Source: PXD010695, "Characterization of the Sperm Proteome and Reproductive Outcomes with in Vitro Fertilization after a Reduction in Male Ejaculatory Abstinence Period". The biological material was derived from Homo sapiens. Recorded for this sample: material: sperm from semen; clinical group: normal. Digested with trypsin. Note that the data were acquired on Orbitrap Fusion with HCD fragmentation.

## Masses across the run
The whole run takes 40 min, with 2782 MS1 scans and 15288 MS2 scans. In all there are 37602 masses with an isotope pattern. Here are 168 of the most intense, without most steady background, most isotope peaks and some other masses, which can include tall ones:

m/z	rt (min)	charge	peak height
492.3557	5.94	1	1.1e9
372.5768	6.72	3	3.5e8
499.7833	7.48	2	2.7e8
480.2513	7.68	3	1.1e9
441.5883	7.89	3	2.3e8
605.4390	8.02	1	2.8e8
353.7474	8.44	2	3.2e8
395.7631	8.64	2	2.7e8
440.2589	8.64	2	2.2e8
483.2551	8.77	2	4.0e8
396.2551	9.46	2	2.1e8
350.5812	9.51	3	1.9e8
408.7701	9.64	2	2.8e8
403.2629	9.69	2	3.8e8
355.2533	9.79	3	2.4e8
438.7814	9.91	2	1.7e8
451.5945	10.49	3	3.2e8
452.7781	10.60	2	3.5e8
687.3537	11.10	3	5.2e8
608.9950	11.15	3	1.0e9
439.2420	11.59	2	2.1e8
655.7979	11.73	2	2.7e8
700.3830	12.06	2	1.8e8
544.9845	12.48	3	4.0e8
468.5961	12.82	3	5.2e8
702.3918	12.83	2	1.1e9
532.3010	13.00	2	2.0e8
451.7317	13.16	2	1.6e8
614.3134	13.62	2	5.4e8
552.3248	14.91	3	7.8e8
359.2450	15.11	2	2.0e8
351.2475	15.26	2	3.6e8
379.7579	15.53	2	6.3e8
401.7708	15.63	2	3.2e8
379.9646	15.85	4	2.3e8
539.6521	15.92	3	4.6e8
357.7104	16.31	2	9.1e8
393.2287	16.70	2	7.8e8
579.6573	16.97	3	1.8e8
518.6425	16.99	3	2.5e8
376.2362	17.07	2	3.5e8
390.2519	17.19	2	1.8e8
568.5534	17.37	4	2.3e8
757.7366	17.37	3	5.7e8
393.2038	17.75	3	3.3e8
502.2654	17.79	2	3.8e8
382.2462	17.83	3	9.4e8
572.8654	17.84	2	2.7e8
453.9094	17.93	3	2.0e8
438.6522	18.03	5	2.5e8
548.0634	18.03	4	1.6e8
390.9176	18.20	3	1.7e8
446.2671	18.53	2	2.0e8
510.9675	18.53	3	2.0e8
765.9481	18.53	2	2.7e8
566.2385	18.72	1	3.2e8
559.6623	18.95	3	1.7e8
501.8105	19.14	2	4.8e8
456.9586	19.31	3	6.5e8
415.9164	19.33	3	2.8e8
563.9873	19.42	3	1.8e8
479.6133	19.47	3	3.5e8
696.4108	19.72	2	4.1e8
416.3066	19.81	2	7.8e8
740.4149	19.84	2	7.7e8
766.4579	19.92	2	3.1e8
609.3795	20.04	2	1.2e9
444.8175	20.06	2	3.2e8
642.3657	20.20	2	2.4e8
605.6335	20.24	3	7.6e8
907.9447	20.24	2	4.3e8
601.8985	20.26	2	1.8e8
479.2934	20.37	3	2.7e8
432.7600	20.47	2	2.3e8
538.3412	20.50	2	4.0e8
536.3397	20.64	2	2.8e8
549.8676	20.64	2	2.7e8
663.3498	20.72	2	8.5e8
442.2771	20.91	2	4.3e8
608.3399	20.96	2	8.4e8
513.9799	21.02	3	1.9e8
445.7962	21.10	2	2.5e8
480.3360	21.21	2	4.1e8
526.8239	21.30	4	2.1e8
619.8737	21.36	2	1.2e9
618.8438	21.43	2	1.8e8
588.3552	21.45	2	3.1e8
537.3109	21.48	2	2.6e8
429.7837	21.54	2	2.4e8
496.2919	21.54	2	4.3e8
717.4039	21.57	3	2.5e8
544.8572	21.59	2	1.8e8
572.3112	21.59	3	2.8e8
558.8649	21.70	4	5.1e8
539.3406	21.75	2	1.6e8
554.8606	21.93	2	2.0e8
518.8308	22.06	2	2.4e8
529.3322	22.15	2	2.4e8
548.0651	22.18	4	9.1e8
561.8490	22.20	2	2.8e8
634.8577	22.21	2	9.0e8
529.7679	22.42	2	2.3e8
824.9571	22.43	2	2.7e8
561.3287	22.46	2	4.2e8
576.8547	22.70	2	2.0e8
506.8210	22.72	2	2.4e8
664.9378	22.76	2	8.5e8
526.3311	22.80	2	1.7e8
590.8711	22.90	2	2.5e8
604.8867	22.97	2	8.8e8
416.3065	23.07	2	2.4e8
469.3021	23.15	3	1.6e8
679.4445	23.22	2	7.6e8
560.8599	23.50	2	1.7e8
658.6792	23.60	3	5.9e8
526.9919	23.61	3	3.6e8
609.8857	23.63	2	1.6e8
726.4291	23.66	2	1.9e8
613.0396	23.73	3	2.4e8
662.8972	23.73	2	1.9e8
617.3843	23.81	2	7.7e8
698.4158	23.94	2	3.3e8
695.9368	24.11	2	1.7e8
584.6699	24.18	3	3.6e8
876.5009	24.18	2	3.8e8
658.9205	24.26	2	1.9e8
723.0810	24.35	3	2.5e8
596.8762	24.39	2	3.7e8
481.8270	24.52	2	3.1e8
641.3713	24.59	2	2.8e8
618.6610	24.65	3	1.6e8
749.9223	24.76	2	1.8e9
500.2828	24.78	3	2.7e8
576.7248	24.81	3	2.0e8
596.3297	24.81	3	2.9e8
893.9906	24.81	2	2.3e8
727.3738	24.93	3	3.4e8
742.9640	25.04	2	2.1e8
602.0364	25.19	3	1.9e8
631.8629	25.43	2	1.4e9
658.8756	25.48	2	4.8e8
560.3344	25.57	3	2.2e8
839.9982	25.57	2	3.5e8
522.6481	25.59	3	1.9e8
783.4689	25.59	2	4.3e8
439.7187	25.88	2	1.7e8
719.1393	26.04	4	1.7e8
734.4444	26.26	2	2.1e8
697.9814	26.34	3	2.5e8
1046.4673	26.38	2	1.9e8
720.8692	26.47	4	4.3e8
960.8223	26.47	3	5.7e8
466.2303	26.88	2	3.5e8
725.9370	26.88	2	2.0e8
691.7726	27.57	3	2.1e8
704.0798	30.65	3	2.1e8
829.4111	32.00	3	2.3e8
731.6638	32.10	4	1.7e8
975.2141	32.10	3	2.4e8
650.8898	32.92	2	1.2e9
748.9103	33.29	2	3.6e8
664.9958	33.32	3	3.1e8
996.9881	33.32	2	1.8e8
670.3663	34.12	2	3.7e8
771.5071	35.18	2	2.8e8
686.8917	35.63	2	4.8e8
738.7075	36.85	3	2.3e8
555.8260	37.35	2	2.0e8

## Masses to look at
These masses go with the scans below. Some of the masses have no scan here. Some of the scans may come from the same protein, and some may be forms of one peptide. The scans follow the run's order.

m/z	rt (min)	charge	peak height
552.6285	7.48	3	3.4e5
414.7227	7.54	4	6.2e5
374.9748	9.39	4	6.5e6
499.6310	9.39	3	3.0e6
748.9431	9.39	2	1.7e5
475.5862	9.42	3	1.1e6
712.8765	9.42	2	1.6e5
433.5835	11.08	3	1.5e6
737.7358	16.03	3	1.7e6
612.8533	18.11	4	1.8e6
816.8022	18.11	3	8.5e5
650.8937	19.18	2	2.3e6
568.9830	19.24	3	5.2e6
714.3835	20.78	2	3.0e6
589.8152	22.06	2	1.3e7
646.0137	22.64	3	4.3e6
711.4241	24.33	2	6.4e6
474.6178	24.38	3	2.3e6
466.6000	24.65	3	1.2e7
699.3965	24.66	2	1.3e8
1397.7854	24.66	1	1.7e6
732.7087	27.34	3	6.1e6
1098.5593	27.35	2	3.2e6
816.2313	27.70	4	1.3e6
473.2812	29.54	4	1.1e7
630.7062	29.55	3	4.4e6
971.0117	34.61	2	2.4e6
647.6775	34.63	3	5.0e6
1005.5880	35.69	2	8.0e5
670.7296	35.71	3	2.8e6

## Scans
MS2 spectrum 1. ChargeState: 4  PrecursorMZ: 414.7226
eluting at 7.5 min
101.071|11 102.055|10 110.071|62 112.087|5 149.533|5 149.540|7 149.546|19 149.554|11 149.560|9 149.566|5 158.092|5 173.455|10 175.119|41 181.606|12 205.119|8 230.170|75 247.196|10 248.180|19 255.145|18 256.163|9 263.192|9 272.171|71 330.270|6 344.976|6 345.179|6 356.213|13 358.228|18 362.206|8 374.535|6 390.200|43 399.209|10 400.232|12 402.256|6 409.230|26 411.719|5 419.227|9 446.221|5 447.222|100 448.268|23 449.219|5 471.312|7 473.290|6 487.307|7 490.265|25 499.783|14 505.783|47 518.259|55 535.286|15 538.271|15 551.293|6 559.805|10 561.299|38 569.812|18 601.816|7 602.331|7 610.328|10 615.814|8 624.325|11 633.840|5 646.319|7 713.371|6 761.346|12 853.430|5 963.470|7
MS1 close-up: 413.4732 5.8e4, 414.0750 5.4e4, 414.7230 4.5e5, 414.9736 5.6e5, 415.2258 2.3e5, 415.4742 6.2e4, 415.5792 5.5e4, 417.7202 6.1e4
Assignment: [TMT6plex]-C[Carbamidomethyl]GAQDK[TMT6plex]EHPR
Assignment confidence: firm, 99%
From: Methylthioribulose-1-phosphate dehydratase (APIP, Q96GX9)
Peak identities: Q immonium (101.071), E immonium (102.055), H immonium (110.071), R-NH3 immonium (112.087), y1-NH3 (158.092), y1 (175.119), y3++ (205.119), intact tag (230.170), y2-NH3 (255.145), y2 (272.171), a1 (362.206), b1 (390.200), y3 (409.230), a2 (419.227), b2 (447.222), y5++ (448.268), internal DK[TMT6plex] (473.290), internal K[TMT6plex]E (487.307), a3 (490.265), y6++ (505.783), b3 (518.259), y4 (538.271), b6-NH3++ (551.293), b6++ (559.805), y7-NH3++ (561.299), y7++ (569.812), internal DK[TMT6plex]E (602.331), b7-NH3++ (615.814), b7++ (624.325), y9++ (633.840), b4 (646.319), b5 (761.346)

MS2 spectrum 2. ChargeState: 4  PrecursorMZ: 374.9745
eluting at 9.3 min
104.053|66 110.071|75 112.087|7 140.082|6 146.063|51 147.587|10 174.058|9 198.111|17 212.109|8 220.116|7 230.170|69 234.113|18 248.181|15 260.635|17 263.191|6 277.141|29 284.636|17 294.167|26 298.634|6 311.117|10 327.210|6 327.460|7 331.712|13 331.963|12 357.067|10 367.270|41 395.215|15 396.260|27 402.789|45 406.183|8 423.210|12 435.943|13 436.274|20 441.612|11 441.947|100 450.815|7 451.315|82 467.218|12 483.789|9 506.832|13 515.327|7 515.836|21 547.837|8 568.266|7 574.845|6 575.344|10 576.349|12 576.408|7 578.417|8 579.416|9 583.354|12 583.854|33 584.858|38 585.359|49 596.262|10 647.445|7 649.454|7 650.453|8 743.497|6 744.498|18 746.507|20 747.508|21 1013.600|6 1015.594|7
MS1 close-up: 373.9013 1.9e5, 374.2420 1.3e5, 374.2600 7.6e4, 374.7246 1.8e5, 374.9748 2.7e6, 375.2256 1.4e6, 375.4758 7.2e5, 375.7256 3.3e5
Assignment: [Acetyl]-MHREPAK[TMT6plex]K[TMT6plex]
Assignment confidence: firm, 99%
From: ADP/ATP translocase 4 (SLC25A31, Q9H0C2)
Peak identities: M immonium (104.053), H immonium (110.071), R-NH3 immonium (112.087), a1 (146.063), b1 (174.058), intact tag (230.170), b3++ (234.113), internal HR (294.167), b4++ (298.634), b2 (311.117), y7++++ (331.712), y7++++ isotope (331.963), y2++ (367.270), y6+++ (396.260), y3++ (402.789), internal HRE (423.210), y7+++ (441.947), y4++ (451.315), b3 (467.218), y5-H2O++ (506.832), y5++ (515.836), a4 (568.266), b4 (596.262)

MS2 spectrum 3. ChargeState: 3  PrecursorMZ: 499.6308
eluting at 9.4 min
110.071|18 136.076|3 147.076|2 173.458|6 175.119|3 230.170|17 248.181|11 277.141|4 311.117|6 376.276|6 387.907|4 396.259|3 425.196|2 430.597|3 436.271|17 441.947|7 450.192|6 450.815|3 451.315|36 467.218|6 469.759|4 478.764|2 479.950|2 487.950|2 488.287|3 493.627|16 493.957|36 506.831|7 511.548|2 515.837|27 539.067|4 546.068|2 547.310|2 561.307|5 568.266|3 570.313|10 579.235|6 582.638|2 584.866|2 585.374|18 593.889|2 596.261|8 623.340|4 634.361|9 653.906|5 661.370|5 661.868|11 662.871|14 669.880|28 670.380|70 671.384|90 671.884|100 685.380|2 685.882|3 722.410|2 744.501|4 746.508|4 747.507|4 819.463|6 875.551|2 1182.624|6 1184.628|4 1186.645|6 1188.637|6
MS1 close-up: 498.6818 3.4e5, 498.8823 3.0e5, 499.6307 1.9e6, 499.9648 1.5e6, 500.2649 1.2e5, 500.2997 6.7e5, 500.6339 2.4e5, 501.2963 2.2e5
The same neutral mass as scan 2, in a different charge state and at about the same time. Shared peaks include that scan's b2, b3, b4, y4++, y5++, y6+++ and y7+++.
Assignment: [Acetyl]-MHREPAK[TMT6plex]K[TMT6plex]
Assignment confidence: firm, 99%
From: ADP/ATP translocase 4 (SLC25A31, Q9H0C2)
Peak identities: H immonium (110.071), intact tag (230.170), b2 (311.117), y1 (376.276), y6+++ (396.259), y7+++ (441.947), b3-NH3 (450.192), y4++ (451.315), b3 (467.218), parent-H2O+++ (493.627), parent-NH3+++ (493.957), y5-H2O++ (506.831), y5++ (515.837), b7++ (561.307), a4 (568.266), b4-NH3 (579.235), y6-NH3++ (585.374), y6++ (593.889), b4 (596.261), y7-NH3++ (653.906)

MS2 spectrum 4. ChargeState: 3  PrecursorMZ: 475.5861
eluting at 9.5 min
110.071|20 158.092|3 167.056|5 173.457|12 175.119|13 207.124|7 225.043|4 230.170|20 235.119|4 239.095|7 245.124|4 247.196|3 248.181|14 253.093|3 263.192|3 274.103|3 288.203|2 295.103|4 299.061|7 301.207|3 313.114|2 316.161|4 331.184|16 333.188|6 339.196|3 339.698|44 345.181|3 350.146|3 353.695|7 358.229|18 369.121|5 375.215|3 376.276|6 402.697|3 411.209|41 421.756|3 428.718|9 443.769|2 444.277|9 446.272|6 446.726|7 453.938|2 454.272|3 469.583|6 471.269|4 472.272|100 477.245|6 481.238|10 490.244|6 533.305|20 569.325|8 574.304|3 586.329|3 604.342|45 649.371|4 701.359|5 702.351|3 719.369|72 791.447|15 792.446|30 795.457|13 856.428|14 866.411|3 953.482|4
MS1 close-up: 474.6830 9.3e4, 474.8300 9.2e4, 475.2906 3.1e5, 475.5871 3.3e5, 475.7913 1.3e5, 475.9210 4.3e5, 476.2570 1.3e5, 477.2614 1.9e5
Assignment: [TMT6plex]-QNPHDASLASR
Assignment confidence: firm, 99%
From: Isoform 5 of Tetratricopeptide repeat protein 21A (TTC21A, Q8NDW8-5) (or a close relative)
Peak identities: H immonium (110.071), y1-NH3 (158.092), y1 (175.119), internal PH-CO (207.124), intact tag (230.170), internal PH (235.119), y2-NH3 (245.124), internal HD (253.093), internal DAS (274.103), y3-NH3 (316.161), y3 (333.188), b4-NH3++ (345.181), internal PHD (350.146), b4++ (353.695), b1 (358.229), b5-NH3++ (402.697), b5++ (411.209), y8++ (428.718), a2 (444.277), y4 (446.272), b6++ (446.726), parent-H2O+++ (469.583), b2 (472.272), y9++ (477.245), b7-H2O++ (481.238), b7++ (490.244), y5 (533.305), b3 (569.325), y6-H2O (586.329), y6 (604.342), y7-H2O (701.359), y7 (719.369), y8 (856.428), y9 (953.482)

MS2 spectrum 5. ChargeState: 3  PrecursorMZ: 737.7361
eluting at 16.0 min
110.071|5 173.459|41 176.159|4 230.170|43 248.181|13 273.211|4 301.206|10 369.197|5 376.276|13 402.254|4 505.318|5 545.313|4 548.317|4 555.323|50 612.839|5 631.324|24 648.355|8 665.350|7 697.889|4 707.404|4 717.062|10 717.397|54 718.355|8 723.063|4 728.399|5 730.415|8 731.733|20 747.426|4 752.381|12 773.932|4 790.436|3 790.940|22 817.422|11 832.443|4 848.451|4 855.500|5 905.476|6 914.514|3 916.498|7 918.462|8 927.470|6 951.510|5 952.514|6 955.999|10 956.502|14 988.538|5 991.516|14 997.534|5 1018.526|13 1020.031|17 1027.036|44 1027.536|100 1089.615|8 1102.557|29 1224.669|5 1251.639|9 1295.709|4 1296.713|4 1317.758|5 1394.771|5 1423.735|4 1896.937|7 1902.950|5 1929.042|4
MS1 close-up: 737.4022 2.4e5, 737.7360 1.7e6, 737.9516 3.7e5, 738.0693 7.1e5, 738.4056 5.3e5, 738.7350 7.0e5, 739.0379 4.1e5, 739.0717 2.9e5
Assignment: [TMT6plex]-ATNDSVVADK[TMT6plex]SC[Carbamidomethyl]EK[TMT6plex]
Assignment confidence: firm, 99%
From: Proteasome subunit beta type-10 (PSMB10, P40306)
Peak identities: intact tag (230.170), a1 (273.211), b1 (301.206), y1 (376.276), b2 (402.254), y2 (505.318), y5++ (555.323), y6++ (612.839), b4 (631.324), y7++ (648.355), y3 (665.350), y8++ (697.889), b5 (718.355), b10++ (730.415), parent-H2O+++ (731.733), y9++ (747.426), y4 (752.381), b11++ (773.932), y10++ (790.940), b6 (817.422), y11++ (848.451), y12++ (905.476), b7 (916.498), b13++ (918.462), y13++ (955.999), y13++ isotope (956.502), b9 (1102.557), y6 (1224.669), y7 (1295.709), y7 isotope (1296.713), y8 (1394.771)

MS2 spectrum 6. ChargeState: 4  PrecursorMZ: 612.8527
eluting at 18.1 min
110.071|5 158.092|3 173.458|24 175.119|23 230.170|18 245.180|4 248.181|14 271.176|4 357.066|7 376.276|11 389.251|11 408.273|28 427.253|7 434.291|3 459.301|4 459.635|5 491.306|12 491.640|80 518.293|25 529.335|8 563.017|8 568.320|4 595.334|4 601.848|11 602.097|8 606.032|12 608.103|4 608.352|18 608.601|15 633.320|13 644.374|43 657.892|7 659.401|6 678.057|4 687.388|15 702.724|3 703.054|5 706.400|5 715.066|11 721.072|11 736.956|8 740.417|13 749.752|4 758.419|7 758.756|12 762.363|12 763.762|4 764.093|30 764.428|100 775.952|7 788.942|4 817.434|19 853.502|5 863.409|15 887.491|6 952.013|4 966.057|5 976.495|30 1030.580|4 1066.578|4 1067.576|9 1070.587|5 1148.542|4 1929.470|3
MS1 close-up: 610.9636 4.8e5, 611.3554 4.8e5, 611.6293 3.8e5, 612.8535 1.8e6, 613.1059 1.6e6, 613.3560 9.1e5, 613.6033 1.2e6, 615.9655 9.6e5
Assignment: [TMT6plex]-IK[TMT6plex]DK[TMT6plex]QGDITEDETIR
Assignment confidence: firm, 99%
From: Vacuolar protein-sorting-associated protein 36 (VPS36, Q86VN1)
Peak identities: y1-NH3 (158.092), y1 (175.119), intact tag (230.170), y2-NH3 (271.176), y3 (389.251), b3++ (408.273), b5+++ (434.291), b7+++ (491.640), y4 (518.293), b8+++ (529.335), b9+++ (563.017), b10+++ (606.032), parent-H2O++++ (608.352), parent-NH3++++ (608.601), y5 (633.320), b11+++ (644.374), b12+++ (687.388), y14+++ (702.724), y14+++ isotope (703.054), b13+++ (721.072), b7++ (736.956), y6 (762.363), y12++ (817.434), y7 (863.409), b11++ (966.057), y8 (976.495), b12++ (1030.580), y10 (1148.542)

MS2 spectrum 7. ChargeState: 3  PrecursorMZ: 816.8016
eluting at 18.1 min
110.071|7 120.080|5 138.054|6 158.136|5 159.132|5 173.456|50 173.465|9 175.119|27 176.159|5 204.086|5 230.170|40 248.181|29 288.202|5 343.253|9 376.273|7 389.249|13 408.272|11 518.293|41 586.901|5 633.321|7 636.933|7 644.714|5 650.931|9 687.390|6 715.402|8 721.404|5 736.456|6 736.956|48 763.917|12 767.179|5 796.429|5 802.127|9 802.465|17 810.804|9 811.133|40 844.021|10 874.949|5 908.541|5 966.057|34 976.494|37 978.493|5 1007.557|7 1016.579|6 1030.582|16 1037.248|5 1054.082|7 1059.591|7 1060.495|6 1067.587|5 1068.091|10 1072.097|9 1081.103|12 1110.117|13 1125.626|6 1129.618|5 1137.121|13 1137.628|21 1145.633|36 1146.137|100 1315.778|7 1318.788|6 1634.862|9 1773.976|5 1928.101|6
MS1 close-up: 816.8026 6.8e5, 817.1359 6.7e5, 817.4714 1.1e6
Same neutral mass as scan 6, at another charge and at about the same time. Recurring here: that scan's b7++, b11++, b12++, y1, y3, y4, y5 and y8.
Assignment: [TMT6plex]-IK[TMT6plex]DK[TMT6plex]QGDITEDETIR
Assignment confidence: firm, 99%
From: Vacuolar protein-sorting-associated protein 36 (VPS36, Q86VN1)
Peak identities: y1 (175.119), intact tag (230.170), y2 (288.202), b1 (343.253), y3 (389.249), b3++ (408.272), y4 (518.293), b4++ (586.901), y5 (633.321), b5++ (650.931), b7++ (736.956), parent-H2O+++ (810.804), parent-NH3+++ (811.133), b9++ (844.021), y13++ (874.949), b10++ (908.541), b11++ (966.057), y8 (976.494), b12++ (1030.582), b13-H2O++ (1072.097), b13++ (1081.103)

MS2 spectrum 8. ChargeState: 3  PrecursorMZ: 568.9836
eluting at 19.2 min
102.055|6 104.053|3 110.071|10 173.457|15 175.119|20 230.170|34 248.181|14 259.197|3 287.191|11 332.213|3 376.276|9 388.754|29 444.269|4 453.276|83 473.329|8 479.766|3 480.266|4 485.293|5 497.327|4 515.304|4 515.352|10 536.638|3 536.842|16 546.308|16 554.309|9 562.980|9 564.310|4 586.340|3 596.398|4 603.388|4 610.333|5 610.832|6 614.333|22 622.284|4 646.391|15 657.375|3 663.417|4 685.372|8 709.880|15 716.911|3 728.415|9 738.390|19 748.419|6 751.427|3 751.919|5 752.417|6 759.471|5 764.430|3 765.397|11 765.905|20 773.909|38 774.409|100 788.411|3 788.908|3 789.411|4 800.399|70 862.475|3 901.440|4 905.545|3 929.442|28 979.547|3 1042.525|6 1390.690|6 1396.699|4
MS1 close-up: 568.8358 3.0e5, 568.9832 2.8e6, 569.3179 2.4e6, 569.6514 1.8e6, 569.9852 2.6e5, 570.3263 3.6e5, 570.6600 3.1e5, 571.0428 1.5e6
Assignment: [TMT6plex]-GPTEADELMK[TMT6plex]R
Assignment confidence: firm, 99%
From: Glucose-6-phosphate 1-dehydrogenase (G6PD, P11413)
Peak identities: E immonium (102.055), M immonium (104.053), y1 (175.119), intact tag (230.170), a1 (259.197), b1 (287.191), y3++ (332.213), y4++ (388.754), y5-H2O++ (444.269), y5++ (453.276), b3 (485.293), y2-NH3 (515.352), y7++ (546.308), parent-H2O+++ (562.980), a4 (586.340), y8++ (610.832), b4 (614.333), y3-NH3 (646.391), a5 (657.375), y3 (663.417), b5 (685.372), y10++ (709.880), y4-NH3 (759.471), b6 (800.399), a7 (901.440), y5 (905.545), b7 (929.442), b8 (1042.525)

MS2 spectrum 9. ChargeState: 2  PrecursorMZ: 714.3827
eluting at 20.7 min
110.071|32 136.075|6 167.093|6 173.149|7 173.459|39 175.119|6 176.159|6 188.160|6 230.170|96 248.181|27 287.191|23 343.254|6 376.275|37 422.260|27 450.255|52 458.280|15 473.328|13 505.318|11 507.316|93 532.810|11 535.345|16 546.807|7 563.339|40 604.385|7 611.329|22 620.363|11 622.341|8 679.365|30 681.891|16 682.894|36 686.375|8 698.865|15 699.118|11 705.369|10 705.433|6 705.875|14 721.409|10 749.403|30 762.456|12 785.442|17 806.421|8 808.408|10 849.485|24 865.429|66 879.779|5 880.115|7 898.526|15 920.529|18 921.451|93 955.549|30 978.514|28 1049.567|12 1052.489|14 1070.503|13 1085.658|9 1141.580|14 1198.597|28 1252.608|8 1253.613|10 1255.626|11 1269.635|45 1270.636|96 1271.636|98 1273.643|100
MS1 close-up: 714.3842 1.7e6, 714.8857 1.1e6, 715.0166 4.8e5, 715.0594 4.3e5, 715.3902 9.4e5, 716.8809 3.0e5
Assignment: [TMT6plex]-GYIGEGDMK[TMT6plex]
Assignment confidence: firm, 99%
From: Acyl-coenzyme A thioesterase 8 (ACOT8, O14734)
Peak identities: Y immonium (136.075), intact tag (230.170), b1 (287.191), y1 (376.275), a2 (422.260), b2 (450.255), y2 (507.316), a3 (535.345), b3 (563.339), b4 (620.363), y3 (622.341), y4 (679.365), parent-NH3++ (705.875), a5 (721.409), b5 (749.403), b6 (806.421), y5 (808.408), y6 (865.429), b7 (921.451), y7 (978.514), b8 (1052.489), y8 (1141.580)

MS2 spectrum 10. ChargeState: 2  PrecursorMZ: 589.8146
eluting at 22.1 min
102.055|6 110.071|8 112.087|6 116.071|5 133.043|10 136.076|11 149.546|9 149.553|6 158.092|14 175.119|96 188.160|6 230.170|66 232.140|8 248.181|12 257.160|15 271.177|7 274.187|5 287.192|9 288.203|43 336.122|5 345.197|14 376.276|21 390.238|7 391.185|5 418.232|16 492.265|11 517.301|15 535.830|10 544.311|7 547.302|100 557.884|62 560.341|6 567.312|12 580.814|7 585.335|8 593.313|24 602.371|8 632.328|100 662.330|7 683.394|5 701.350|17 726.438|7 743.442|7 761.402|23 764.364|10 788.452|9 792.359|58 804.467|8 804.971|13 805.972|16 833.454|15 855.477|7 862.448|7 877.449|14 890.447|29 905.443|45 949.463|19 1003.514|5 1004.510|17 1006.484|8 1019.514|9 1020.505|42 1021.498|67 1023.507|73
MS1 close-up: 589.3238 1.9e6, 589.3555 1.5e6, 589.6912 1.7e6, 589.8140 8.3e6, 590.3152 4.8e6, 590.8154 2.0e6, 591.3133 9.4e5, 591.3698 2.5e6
Assignment: [TMT6plex]-GMVDC[Carbamidomethyl]LVR
Assignment confidence: firm, 99%
From: ADP/ATP translocase 4 (SLC25A31, Q9H0C2)
Peak identities: R-NH3 immonium (112.087), C(cam) immonium (133.043), y1-NH3 (158.092), y1 (175.119), intact tag (230.170), y2-NH3 (257.160), y2 (274.187), b1 (287.192), a2 (390.238), b2 (418.232), b3 (517.301), y4 (547.302), parent-H2O++ (580.814), b4 (632.328), y5 (662.330), y6 (761.402), a5 (764.364), b5 (792.359), a6 (877.449), b6 (905.443), b7 (1004.510)
Apparently also in the isolation window: [TMT6plex]-DFTPAELR, 2+, precursor 589.32. Ions: y2 (288.203), b2 (492.265), y5 (585.335), b3 (593.313), y7 (833.454), b6 (890.447)

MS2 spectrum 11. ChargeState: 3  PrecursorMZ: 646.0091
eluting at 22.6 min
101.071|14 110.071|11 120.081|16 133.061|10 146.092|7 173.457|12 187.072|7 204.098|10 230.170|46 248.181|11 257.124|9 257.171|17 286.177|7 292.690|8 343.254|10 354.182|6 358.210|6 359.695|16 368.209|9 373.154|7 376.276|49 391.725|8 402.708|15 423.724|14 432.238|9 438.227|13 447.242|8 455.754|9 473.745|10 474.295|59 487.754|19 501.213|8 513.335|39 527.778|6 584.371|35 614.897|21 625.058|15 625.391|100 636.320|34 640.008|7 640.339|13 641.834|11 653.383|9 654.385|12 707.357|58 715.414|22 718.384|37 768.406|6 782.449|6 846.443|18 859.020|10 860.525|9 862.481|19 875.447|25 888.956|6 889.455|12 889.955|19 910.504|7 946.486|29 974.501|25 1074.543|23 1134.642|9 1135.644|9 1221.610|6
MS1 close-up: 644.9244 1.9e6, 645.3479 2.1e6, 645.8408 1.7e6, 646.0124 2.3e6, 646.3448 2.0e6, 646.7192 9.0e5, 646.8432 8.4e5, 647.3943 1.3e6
Assignment: [TMT6plex]-YQDAPAAQFMAHK[TMT6plex]
Assignment confidence: firm, 99%
From: Kelch-like ECH-associated protein 1 (KEAP1, Q14145)
Peak identities: Q immonium (101.071), H immonium (110.071), F immonium (120.081), intact tag (230.170), y2++ (257.171), y3++ (292.690), y4++ (358.210), y1 (376.276), y2 (513.335), y3 (584.371), b3 (636.320), parent-H2O+++ (640.008), parent-NH3+++ (640.339), b4 (707.357), y4 (715.414), y5 (862.481), b6 (875.447), b7 (946.486), b8 (1074.543), b9 (1221.610)

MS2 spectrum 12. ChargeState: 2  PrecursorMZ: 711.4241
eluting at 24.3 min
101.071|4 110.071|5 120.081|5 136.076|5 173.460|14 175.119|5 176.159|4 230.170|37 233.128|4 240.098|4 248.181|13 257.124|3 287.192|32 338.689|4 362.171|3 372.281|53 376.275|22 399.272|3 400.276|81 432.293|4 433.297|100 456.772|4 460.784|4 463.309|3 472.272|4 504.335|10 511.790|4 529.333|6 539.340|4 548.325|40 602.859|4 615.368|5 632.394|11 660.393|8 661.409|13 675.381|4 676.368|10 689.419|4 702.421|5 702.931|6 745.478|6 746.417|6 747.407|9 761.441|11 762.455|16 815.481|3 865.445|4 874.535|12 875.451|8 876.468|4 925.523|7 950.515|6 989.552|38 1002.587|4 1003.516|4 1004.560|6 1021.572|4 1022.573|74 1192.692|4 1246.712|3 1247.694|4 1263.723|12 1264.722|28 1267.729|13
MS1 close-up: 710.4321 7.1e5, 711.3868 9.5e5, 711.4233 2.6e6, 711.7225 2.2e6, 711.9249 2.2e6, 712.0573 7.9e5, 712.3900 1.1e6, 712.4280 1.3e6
Assignment: [TMT6plex]-GIPYTLN[Deamidated]GK[TMT6plex]
Assignment confidence: firm, 99%
From: Acetoacetyl-CoA synthetase (AACS, Q86V21)
Peak identities: Y immonium (136.076), intact tag (230.170), b1 (287.192), internal PYT (362.171), a2 (372.281), y1 (376.275), b2 (400.276), y2 (433.297), y7++ (511.790), y3 (548.325), a4 (632.394), b4 (660.393), y4 (661.409), parent-H2O++ (702.421), b5 (761.441), y5 (762.455), y6 (925.523), b7 (989.552), y7-H2O (1004.560), y7 (1022.573)

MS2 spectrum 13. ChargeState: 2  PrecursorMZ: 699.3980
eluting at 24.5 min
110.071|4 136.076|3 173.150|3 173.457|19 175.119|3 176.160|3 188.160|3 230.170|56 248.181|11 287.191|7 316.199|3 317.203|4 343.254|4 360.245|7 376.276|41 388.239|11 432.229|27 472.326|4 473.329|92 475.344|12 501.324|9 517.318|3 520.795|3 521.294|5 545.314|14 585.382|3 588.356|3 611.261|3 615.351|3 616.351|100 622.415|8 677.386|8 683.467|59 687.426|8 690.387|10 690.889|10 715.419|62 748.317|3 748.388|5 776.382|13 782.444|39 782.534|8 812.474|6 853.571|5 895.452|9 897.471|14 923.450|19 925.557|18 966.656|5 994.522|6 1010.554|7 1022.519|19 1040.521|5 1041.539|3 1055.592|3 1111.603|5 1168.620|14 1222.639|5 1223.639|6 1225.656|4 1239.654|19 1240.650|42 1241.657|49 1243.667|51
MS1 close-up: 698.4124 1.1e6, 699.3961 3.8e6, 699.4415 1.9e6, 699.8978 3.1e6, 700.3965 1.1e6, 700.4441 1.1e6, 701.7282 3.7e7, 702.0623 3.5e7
Assignment: [TMT6plex]-GTLDC[Carbamidomethyl]FVK[TMT6plex]
Assignment confidence: firm, 99%
From: ADP/ATP translocase 4 (SLC25A31, Q9H0C2)
Peak identities: intact tag (230.170), b1 (287.191), a2 (360.245), y1 (376.276), b2 (388.239), a3 (473.329), y2 (475.344), b3 (501.324), a4 (588.356), b4 (616.351), y3 (622.415), parent-H2O++ (690.387), parent-NH3++ (690.889), a5 (748.388), b5 (776.382), y4 (782.444), a6 (895.452), y5 (897.471), b6 (923.450), a7 (994.522), y6 (1010.554), b7 (1022.519), y7 (1111.603)

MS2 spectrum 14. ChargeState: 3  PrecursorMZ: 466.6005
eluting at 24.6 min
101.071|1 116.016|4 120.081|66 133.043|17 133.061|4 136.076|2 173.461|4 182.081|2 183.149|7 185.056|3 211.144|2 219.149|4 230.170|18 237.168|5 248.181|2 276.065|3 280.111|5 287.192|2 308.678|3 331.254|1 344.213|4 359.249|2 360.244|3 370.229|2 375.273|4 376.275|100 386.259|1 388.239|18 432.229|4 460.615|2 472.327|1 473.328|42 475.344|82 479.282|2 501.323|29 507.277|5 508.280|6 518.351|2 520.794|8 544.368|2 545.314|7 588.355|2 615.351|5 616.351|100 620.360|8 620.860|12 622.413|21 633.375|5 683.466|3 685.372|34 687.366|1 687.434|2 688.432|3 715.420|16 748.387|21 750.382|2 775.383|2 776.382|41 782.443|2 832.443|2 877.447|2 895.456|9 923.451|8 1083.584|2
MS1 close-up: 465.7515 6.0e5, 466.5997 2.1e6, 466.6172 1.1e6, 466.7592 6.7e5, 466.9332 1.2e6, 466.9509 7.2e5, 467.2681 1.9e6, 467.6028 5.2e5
Same neutral mass as scan 13, in a different charge state and at about the same time. Recurring here: scan 13's b3, b4, b5, b6, y1, y2, y3 and y4.
Assignment: [TMT6plex]-GTLDC[Carbamidomethyl]FVK[TMT6plex]
Assignment confidence: firm, 99%
From: ADP/ATP translocase 4 (SLC25A31, Q9H0C2)
Peak identities: F immonium (120.081), C(cam) immonium (133.043), intact tag (230.170), internal DC[Carbamidomethyl] (276.065), b1 (287.192), y1-NH3 (359.249), a2 (360.244), b2-H2O (370.229), y1 (376.275), b2 (388.239), a3 (473.328), y2 (475.344), b3 (501.323), a4 (588.355), b4 (616.351), y3 (622.413), a5 (748.387), b5 (776.382), y4 (782.443), a6 (895.456), b6 (923.451)

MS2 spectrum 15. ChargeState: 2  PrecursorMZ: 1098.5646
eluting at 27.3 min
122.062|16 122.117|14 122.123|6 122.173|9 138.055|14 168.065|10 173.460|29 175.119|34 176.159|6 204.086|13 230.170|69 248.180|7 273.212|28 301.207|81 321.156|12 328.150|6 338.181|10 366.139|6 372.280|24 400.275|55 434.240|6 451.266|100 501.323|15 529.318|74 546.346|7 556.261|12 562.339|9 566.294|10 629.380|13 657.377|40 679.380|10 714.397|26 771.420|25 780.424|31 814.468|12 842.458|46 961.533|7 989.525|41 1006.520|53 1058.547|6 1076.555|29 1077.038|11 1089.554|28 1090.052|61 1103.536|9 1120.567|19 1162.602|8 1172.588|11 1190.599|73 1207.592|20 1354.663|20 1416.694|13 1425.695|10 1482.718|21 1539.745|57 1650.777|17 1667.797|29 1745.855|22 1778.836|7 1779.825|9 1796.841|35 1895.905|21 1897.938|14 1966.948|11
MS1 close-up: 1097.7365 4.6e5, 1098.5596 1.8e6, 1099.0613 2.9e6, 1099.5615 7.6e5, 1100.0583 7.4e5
Assignment: [TMT6plex]-AVEQGGAFSNPETLDLYR
Assignment confidence: firm, 99%
From: Acetoacetyl-CoA synthetase (AACS, Q86V21)
Peak identities: y1 (175.119), intact tag (230.170), a1 (273.212), b1 (301.207), y2-NH3 (321.156), internal PET (328.150), y2 (338.181), a2 (372.280), b2 (400.275), y3-NH3 (434.240), y3 (451.266), a3 (501.323), b3 (529.318), internal PETLD (556.261), y4 (566.294), a4 (629.380), b4 (657.377), y5 (679.380), b5 (714.397), b6 (771.420), y6 (780.424), b7 (842.458), a8 (961.533), b8 (989.525), y8 (1006.520), b9-H2O (1058.547), b9 (1076.555), parent-H2O++ (1089.554), parent-NH3++ (1090.052), y9-NH3 (1103.536), y9 (1120.567), a10 (1162.602), b10-H2O (1172.588), b10 (1190.599), y10 (1207.592), y11 (1354.663), b12 (1416.694), y12 (1425.695), y13 (1482.718), y14 (1539.745), y15-NH3 (1650.777), y15 (1667.797), b15 (1745.855), y16-H2O (1778.836), y16-NH3 (1779.825), y16 (1796.841), y17 (1895.905)

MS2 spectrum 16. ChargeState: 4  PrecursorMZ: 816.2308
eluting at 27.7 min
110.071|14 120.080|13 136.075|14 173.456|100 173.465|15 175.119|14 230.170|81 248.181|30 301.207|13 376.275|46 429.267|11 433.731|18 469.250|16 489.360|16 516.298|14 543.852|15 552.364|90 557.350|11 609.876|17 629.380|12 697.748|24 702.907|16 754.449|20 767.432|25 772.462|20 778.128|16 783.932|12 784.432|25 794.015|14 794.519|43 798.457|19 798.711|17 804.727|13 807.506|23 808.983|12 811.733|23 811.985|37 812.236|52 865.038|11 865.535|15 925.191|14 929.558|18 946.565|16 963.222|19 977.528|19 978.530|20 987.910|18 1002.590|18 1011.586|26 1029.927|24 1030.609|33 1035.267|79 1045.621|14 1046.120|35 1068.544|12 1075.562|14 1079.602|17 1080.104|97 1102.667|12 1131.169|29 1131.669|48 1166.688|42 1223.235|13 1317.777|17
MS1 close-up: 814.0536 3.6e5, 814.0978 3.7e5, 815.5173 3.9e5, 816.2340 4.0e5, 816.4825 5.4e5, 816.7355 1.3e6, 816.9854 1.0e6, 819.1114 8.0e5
Assignment: [TMT6plex]-AGASISTLAGLSLK[TMT6plex]EGEDQK[TMT6plex]EIK[TMT6plex]
Assignment confidence: firm, 99%
From: Dynactin subunit 4 (DCTN4, Q9UJW0)
Peak identities: intact tag (230.170), b1 (301.207), y1 (376.275), b3 (429.267), y2 (489.360), b4 (516.298), y5-NH3++ (543.852), y5++ (552.364), y6++ (609.876), b5 (629.380), y12+++ (697.748), y8++ (702.907), y14+++ (754.449), y9++ (767.432), y15+++ (778.128), parent-H2O++++ (811.733), parent-H2O++++ isotope (811.985), parent-H2O++++ 2nd isotope (812.236), b14++ (865.038), b14++ isotope (865.535), b21+++ (925.191), b15++ (929.558), y22+++ (987.910), y12++ (1046.120), b18++ (1080.104), y13++ (1102.667), y14++ (1131.169), y14++ isotope (1131.669), y15++ (1166.688), y16++ (1223.235)

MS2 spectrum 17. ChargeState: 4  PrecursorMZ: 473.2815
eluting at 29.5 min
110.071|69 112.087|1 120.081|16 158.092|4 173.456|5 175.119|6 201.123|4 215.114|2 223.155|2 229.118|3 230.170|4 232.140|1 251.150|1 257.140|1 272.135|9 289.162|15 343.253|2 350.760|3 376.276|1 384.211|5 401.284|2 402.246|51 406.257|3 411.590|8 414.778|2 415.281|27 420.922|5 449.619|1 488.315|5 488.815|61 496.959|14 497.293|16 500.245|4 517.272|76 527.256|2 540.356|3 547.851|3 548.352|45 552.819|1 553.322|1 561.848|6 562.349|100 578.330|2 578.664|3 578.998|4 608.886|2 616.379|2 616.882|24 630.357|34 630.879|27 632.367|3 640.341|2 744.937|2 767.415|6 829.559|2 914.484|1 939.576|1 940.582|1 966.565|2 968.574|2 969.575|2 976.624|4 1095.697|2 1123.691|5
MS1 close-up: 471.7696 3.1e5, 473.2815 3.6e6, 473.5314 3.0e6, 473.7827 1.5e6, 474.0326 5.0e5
Assignment: [TMT6plex]-IK[TMT6plex]EFFHIDIGGR
Assignment confidence: firm, 99%
From: ADP/ATP translocase 4 (SLC25A31, Q9H0C2)
Peak identities: H immonium (110.071), R-NH3 immonium (112.087), F immonium (120.081), y1-NH3 (158.092), y1 (175.119), internal ID-CO (201.123), y2-NH3 (215.114), internal HI-CO (223.155), internal ID (229.118), intact tag (230.170), y2 (232.140), internal HI (251.150), y3-NH3 (272.135), y3 (289.162), b1 (343.253), b2++ (350.760), y7++ (384.211), y4 (402.246), b3++ (415.281), b6+++ (420.922), b4++ (488.815), b8+++ (496.959), b8+++ isotope (497.293), y5-NH3 (500.245), y5 (517.272), b5++ (562.349), y6 (630.357), b6++ (630.879), b8++ (744.937), y7 (767.415), b3 (829.559), y8 (914.484), b4 (976.624), a5 (1095.697), b5 (1123.691)

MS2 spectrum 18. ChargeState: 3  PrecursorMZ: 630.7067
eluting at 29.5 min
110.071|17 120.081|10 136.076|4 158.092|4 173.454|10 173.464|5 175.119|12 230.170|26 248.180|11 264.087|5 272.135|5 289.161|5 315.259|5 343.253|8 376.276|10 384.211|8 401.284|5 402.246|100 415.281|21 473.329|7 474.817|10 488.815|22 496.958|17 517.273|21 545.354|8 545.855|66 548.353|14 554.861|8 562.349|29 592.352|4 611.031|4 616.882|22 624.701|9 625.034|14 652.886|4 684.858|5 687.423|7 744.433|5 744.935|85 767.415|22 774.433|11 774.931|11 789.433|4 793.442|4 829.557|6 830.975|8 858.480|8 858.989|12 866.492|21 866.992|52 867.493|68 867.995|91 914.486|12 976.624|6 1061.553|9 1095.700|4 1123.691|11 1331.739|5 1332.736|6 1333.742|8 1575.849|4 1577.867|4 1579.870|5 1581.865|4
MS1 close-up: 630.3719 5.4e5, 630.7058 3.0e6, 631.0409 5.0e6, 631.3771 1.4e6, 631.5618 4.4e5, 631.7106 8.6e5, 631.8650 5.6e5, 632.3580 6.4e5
The same neutral mass as scan 17, in a different charge state and at about the same time. Recurring here: scan 17's b8++, y1, y3, y4, y5, y7, y7++ and y8.
Assignment: [TMT6plex]-IK[TMT6plex]EFFHIDIGGR
Assignment confidence: firm, 99%
From: ADP/ATP translocase 4 (SLC25A31, Q9H0C2)
Peak identities: H immonium (110.071), F immonium (120.081), y1-NH3 (158.092), y1 (175.119), intact tag (230.170), y3-NH3 (272.135), y3 (289.161), a1 (315.259), b1 (343.253), y7++ (384.211), y4 (402.246), b3++ (415.281), b4++ (488.815), y5 (517.273), b5++ (562.349), parent-H2O+++ (624.701), parent-NH3+++ (625.034), b7++ (687.423), b8++ (744.935), y7 (767.415), y11++ (774.433), y11++ isotope (774.931), b3 (829.557), y8 (914.486), b4 (976.624), y9 (1061.553), a5 (1095.700), b5 (1123.691)

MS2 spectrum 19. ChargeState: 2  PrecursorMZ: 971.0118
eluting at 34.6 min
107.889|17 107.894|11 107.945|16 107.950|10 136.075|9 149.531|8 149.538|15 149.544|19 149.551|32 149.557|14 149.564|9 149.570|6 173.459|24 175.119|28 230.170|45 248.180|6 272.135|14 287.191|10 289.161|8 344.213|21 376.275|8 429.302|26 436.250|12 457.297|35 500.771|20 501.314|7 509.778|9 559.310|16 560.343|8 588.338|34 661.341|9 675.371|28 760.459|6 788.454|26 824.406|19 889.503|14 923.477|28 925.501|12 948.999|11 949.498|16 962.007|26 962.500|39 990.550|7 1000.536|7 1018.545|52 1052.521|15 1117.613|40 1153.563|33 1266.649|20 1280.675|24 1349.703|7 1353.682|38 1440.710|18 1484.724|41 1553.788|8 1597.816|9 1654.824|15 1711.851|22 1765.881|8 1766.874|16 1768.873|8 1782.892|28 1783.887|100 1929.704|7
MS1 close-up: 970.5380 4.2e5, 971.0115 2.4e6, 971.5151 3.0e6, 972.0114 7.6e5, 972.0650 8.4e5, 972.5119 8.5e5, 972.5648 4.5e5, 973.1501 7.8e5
Assignment: [TMT6plex]-GGIMSLTEVYC[Carbamidomethyl]LVNR
Assignment confidence: firm, 99%
From: Vacuolar protein-sorting-associated protein 36 (VPS36, Q86VN1)
Peak identities: Y immonium (136.075), y1 (175.119), intact tag (230.170), y2-NH3 (272.135), b1 (287.191), y2 (289.161), b2 (344.213), a3 (429.302), b3 (457.297), y4 (501.314), a4 (560.343), b4 (588.338), y5 (661.341), b5 (675.371), a6 (760.459), b6 (788.454), y6 (824.406), b7 (889.503), y7 (923.477), parent-H2O++ (962.007), parent-NH3++ (962.500), a8 (990.550), b8-H2O (1000.536), b8 (1018.545), y8 (1052.521), b9 (1117.613), y9 (1153.563), y10 (1266.649), b10 (1280.675), y11 (1353.682), b11 (1440.710), y12 (1484.724), b12 (1553.788), y13 (1597.816), y14 (1654.824)

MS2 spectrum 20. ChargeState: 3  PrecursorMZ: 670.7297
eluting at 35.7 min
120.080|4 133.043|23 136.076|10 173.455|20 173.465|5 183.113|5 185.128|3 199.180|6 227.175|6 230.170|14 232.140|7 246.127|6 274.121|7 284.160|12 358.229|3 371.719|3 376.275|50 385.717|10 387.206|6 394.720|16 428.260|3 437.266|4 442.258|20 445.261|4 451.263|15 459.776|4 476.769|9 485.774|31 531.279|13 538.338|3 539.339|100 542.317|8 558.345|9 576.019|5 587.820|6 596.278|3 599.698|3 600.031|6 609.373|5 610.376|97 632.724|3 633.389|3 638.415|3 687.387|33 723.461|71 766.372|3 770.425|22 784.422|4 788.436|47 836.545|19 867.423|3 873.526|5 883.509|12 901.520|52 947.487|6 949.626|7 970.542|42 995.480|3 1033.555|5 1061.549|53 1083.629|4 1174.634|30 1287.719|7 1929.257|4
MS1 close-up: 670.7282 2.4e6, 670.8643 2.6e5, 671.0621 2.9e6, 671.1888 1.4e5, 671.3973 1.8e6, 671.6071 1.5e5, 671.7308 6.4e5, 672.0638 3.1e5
Assignment: [TMT6plex]-QSLETIC[Carbamidomethyl]LLLAYK[TMT6plex]
Assignment confidence: firm, 99%
From: Serine/threonine-protein phosphatase PP1-beta catalytic subunit (PPP1CB, P62140) (or a close relative)
Peak identities: C(cam) immonium (133.043), Y immonium (136.076), internal LA (185.128), internal LL-CO (199.180), internal LL (227.175), intact tag (230.170), internal IC[Carbamidomethyl]-CO (246.127), internal IC[Carbamidomethyl] (274.121), b1 (358.229), y1 (376.275), internal IC[Carbamidomethyl]L (387.206), b2 (445.261), y2 (539.339), b3 (558.345), y3 (610.376), b4 (687.387), y4 (723.461), b5-H2O (770.425), b5 (788.436), y5 (836.545), a6 (873.526), b6-H2O (883.509), b6 (901.520), y6 (949.626), a7 (1033.555), b7 (1061.549), b8 (1174.634), b9 (1287.719)

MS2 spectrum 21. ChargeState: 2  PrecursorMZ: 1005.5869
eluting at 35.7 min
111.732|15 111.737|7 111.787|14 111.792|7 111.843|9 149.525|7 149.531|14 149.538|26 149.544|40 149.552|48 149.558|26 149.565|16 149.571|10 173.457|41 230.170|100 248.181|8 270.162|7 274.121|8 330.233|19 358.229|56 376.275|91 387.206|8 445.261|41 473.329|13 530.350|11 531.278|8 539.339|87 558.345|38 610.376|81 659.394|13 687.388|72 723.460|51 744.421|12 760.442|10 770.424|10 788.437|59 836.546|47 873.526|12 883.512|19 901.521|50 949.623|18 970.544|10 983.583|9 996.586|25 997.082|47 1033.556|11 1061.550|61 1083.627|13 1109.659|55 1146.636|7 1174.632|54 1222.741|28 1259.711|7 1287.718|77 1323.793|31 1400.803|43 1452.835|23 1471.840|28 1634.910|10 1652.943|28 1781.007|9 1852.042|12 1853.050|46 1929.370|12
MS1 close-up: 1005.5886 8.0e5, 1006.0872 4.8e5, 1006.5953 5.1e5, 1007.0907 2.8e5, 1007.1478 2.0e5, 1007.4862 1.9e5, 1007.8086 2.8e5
The same neutral mass as scan 20, at another charge and at about the same time. Recurring here: that scan's b8, b9, y1, y2, y3, y4, y5 and y6.
Assignment: [TMT6plex]-QSLETIC[Carbamidomethyl]LLLAYK[TMT6plex]
Assignment confidence: firm, 99%
From: Serine/threonine-protein phosphatase PP1-beta catalytic subunit (PPP1CB, P62140) (or a close relative)
Peak identities: intact tag (230.170), internal IC[Carbamidomethyl] (274.121), a1 (330.233), b1 (358.229), y1 (376.275), internal IC[Carbamidomethyl]L (387.206), b2 (445.261), a3 (530.350), y2 (539.339), b3 (558.345), y3 (610.376), a4 (659.394), b4 (687.388), y4 (723.460), a5 (760.442), b5-H2O (770.424), b5 (788.437), y5 (836.546), a6 (873.526), b6-H2O (883.512), b6 (901.521), y6 (949.623), parent-H2O++ (996.586), parent-NH3++ (997.082), a7 (1033.556), b7 (1061.550), y7 (1109.659), a8 (1146.636), b8 (1174.632), y8 (1222.741), b9 (1287.718), y9 (1323.793), b10 (1400.803), y10 (1452.835), b11 (1471.840), b12 (1634.910), y12 (1652.943)

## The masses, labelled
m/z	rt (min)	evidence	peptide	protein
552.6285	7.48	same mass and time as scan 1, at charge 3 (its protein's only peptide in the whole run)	[TMT6plex]-C[Carbamidomethyl]GAQDK[TMT6plex]EHPR	APIP (rests on one peptide)
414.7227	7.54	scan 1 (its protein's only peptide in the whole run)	[TMT6plex]-C[Carbamidomethyl]GAQDK[TMT6plex]EHPR	APIP (rests on one peptide)
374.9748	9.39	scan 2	[Acetyl]-MHREPAK[TMT6plex]K[TMT6plex]	SLC25A31
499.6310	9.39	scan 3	[Acetyl]-MHREPAK[TMT6plex]K[TMT6plex]	SLC25A31
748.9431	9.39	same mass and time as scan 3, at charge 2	[Acetyl]-MHREPAK[TMT6plex]K[TMT6plex]	SLC25A31
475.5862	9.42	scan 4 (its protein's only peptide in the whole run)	[TMT6plex]-QNPHDASLASR	TTC21A (or a close relative) (rests on one peptide)
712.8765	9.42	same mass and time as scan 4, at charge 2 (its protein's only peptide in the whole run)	[TMT6plex]-QNPHDASLASR	TTC21A (or a close relative) (rests on one peptide)
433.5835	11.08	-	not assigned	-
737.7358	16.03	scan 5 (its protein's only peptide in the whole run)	[TMT6plex]-ATNDSVVADK[TMT6plex]SC[Carbamidomethyl]EK[TMT6plex]	PSMB10 (rests on one peptide)
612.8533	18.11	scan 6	[TMT6plex]-IK[TMT6plex]DK[TMT6plex]QGDITEDETIR	VPS36
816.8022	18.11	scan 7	[TMT6plex]-IK[TMT6plex]DK[TMT6plex]QGDITEDETIR	VPS36
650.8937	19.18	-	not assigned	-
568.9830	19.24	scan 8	[TMT6plex]-GPTEADELMK[TMT6plex]R	G6PD
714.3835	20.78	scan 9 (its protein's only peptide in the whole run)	[TMT6plex]-GYIGEGDMK[TMT6plex]	ACOT8 (rests on one peptide)
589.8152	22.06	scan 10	[TMT6plex]-GMVDC[Carbamidomethyl]LVR	SLC25A31
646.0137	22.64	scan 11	[TMT6plex]-YQDAPAAQFMAHK[TMT6plex]	KEAP1
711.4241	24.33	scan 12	[TMT6plex]-GIPYTLN[Deamidated]GK[TMT6plex]	AACS
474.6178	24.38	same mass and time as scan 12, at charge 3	[TMT6plex]-GIPYTLN[Deamidated]GK[TMT6plex]	AACS
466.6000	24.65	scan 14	[TMT6plex]-GTLDC[Carbamidomethyl]FVK[TMT6plex]	SLC25A31
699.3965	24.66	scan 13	[TMT6plex]-GTLDC[Carbamidomethyl]FVK[TMT6plex]	SLC25A31
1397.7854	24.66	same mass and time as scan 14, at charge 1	[TMT6plex]-GTLDC[Carbamidomethyl]FVK[TMT6plex]	SLC25A31
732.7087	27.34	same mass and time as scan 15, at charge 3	[TMT6plex]-AVEQGGAFSNPETLDLYR	AACS
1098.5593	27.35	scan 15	[TMT6plex]-AVEQGGAFSNPETLDLYR	AACS
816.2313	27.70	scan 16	[TMT6plex]-AGASISTLAGLSLK[TMT6plex]EGEDQK[TMT6plex]EIK[TMT6plex]	DCTN4
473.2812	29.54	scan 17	[TMT6plex]-IK[TMT6plex]EFFHIDIGGR	SLC25A31
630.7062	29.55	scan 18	[TMT6plex]-IK[TMT6plex]EFFHIDIGGR	SLC25A31
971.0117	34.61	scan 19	[TMT6plex]-GGIMSLTEVYC[Carbamidomethyl]LVNR	VPS36
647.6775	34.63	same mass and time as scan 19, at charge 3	[TMT6plex]-GGIMSLTEVYC[Carbamidomethyl]LVNR	VPS36
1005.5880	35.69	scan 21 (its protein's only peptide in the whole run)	[TMT6plex]-QSLETIC[Carbamidomethyl]LLLAYK[TMT6plex]	PPP1CB (or a close relative) (rests on one peptide)
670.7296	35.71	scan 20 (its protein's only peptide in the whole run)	[TMT6plex]-QSLETIC[Carbamidomethyl]LLLAYK[TMT6plex]	PPP1CB (or a close relative) (rests on one peptide)

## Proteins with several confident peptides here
- Scans 2, 3, 10, 13, 14, 17 and 18: 4 peptides of ADP/ATP translocase 4 (SLC25A31, Q9H0C2). These scans cover residues 1-8, 65-72, 263-270 and 304-315 of its 315 residues.
- Scans 6, 7 and 19: 2 peptides of Vacuolar protein-sorting-associated protein 36 (VPS36, Q86VN1). These scans cover residues 202-216 and 261-275 of its 386 residues.
- Scans 12 and 15: 2 peptides of Acetoacetyl-CoA synthetase (AACS, Q86V21). These scans cover residues 625-633 and 647-664 of its 672 residues.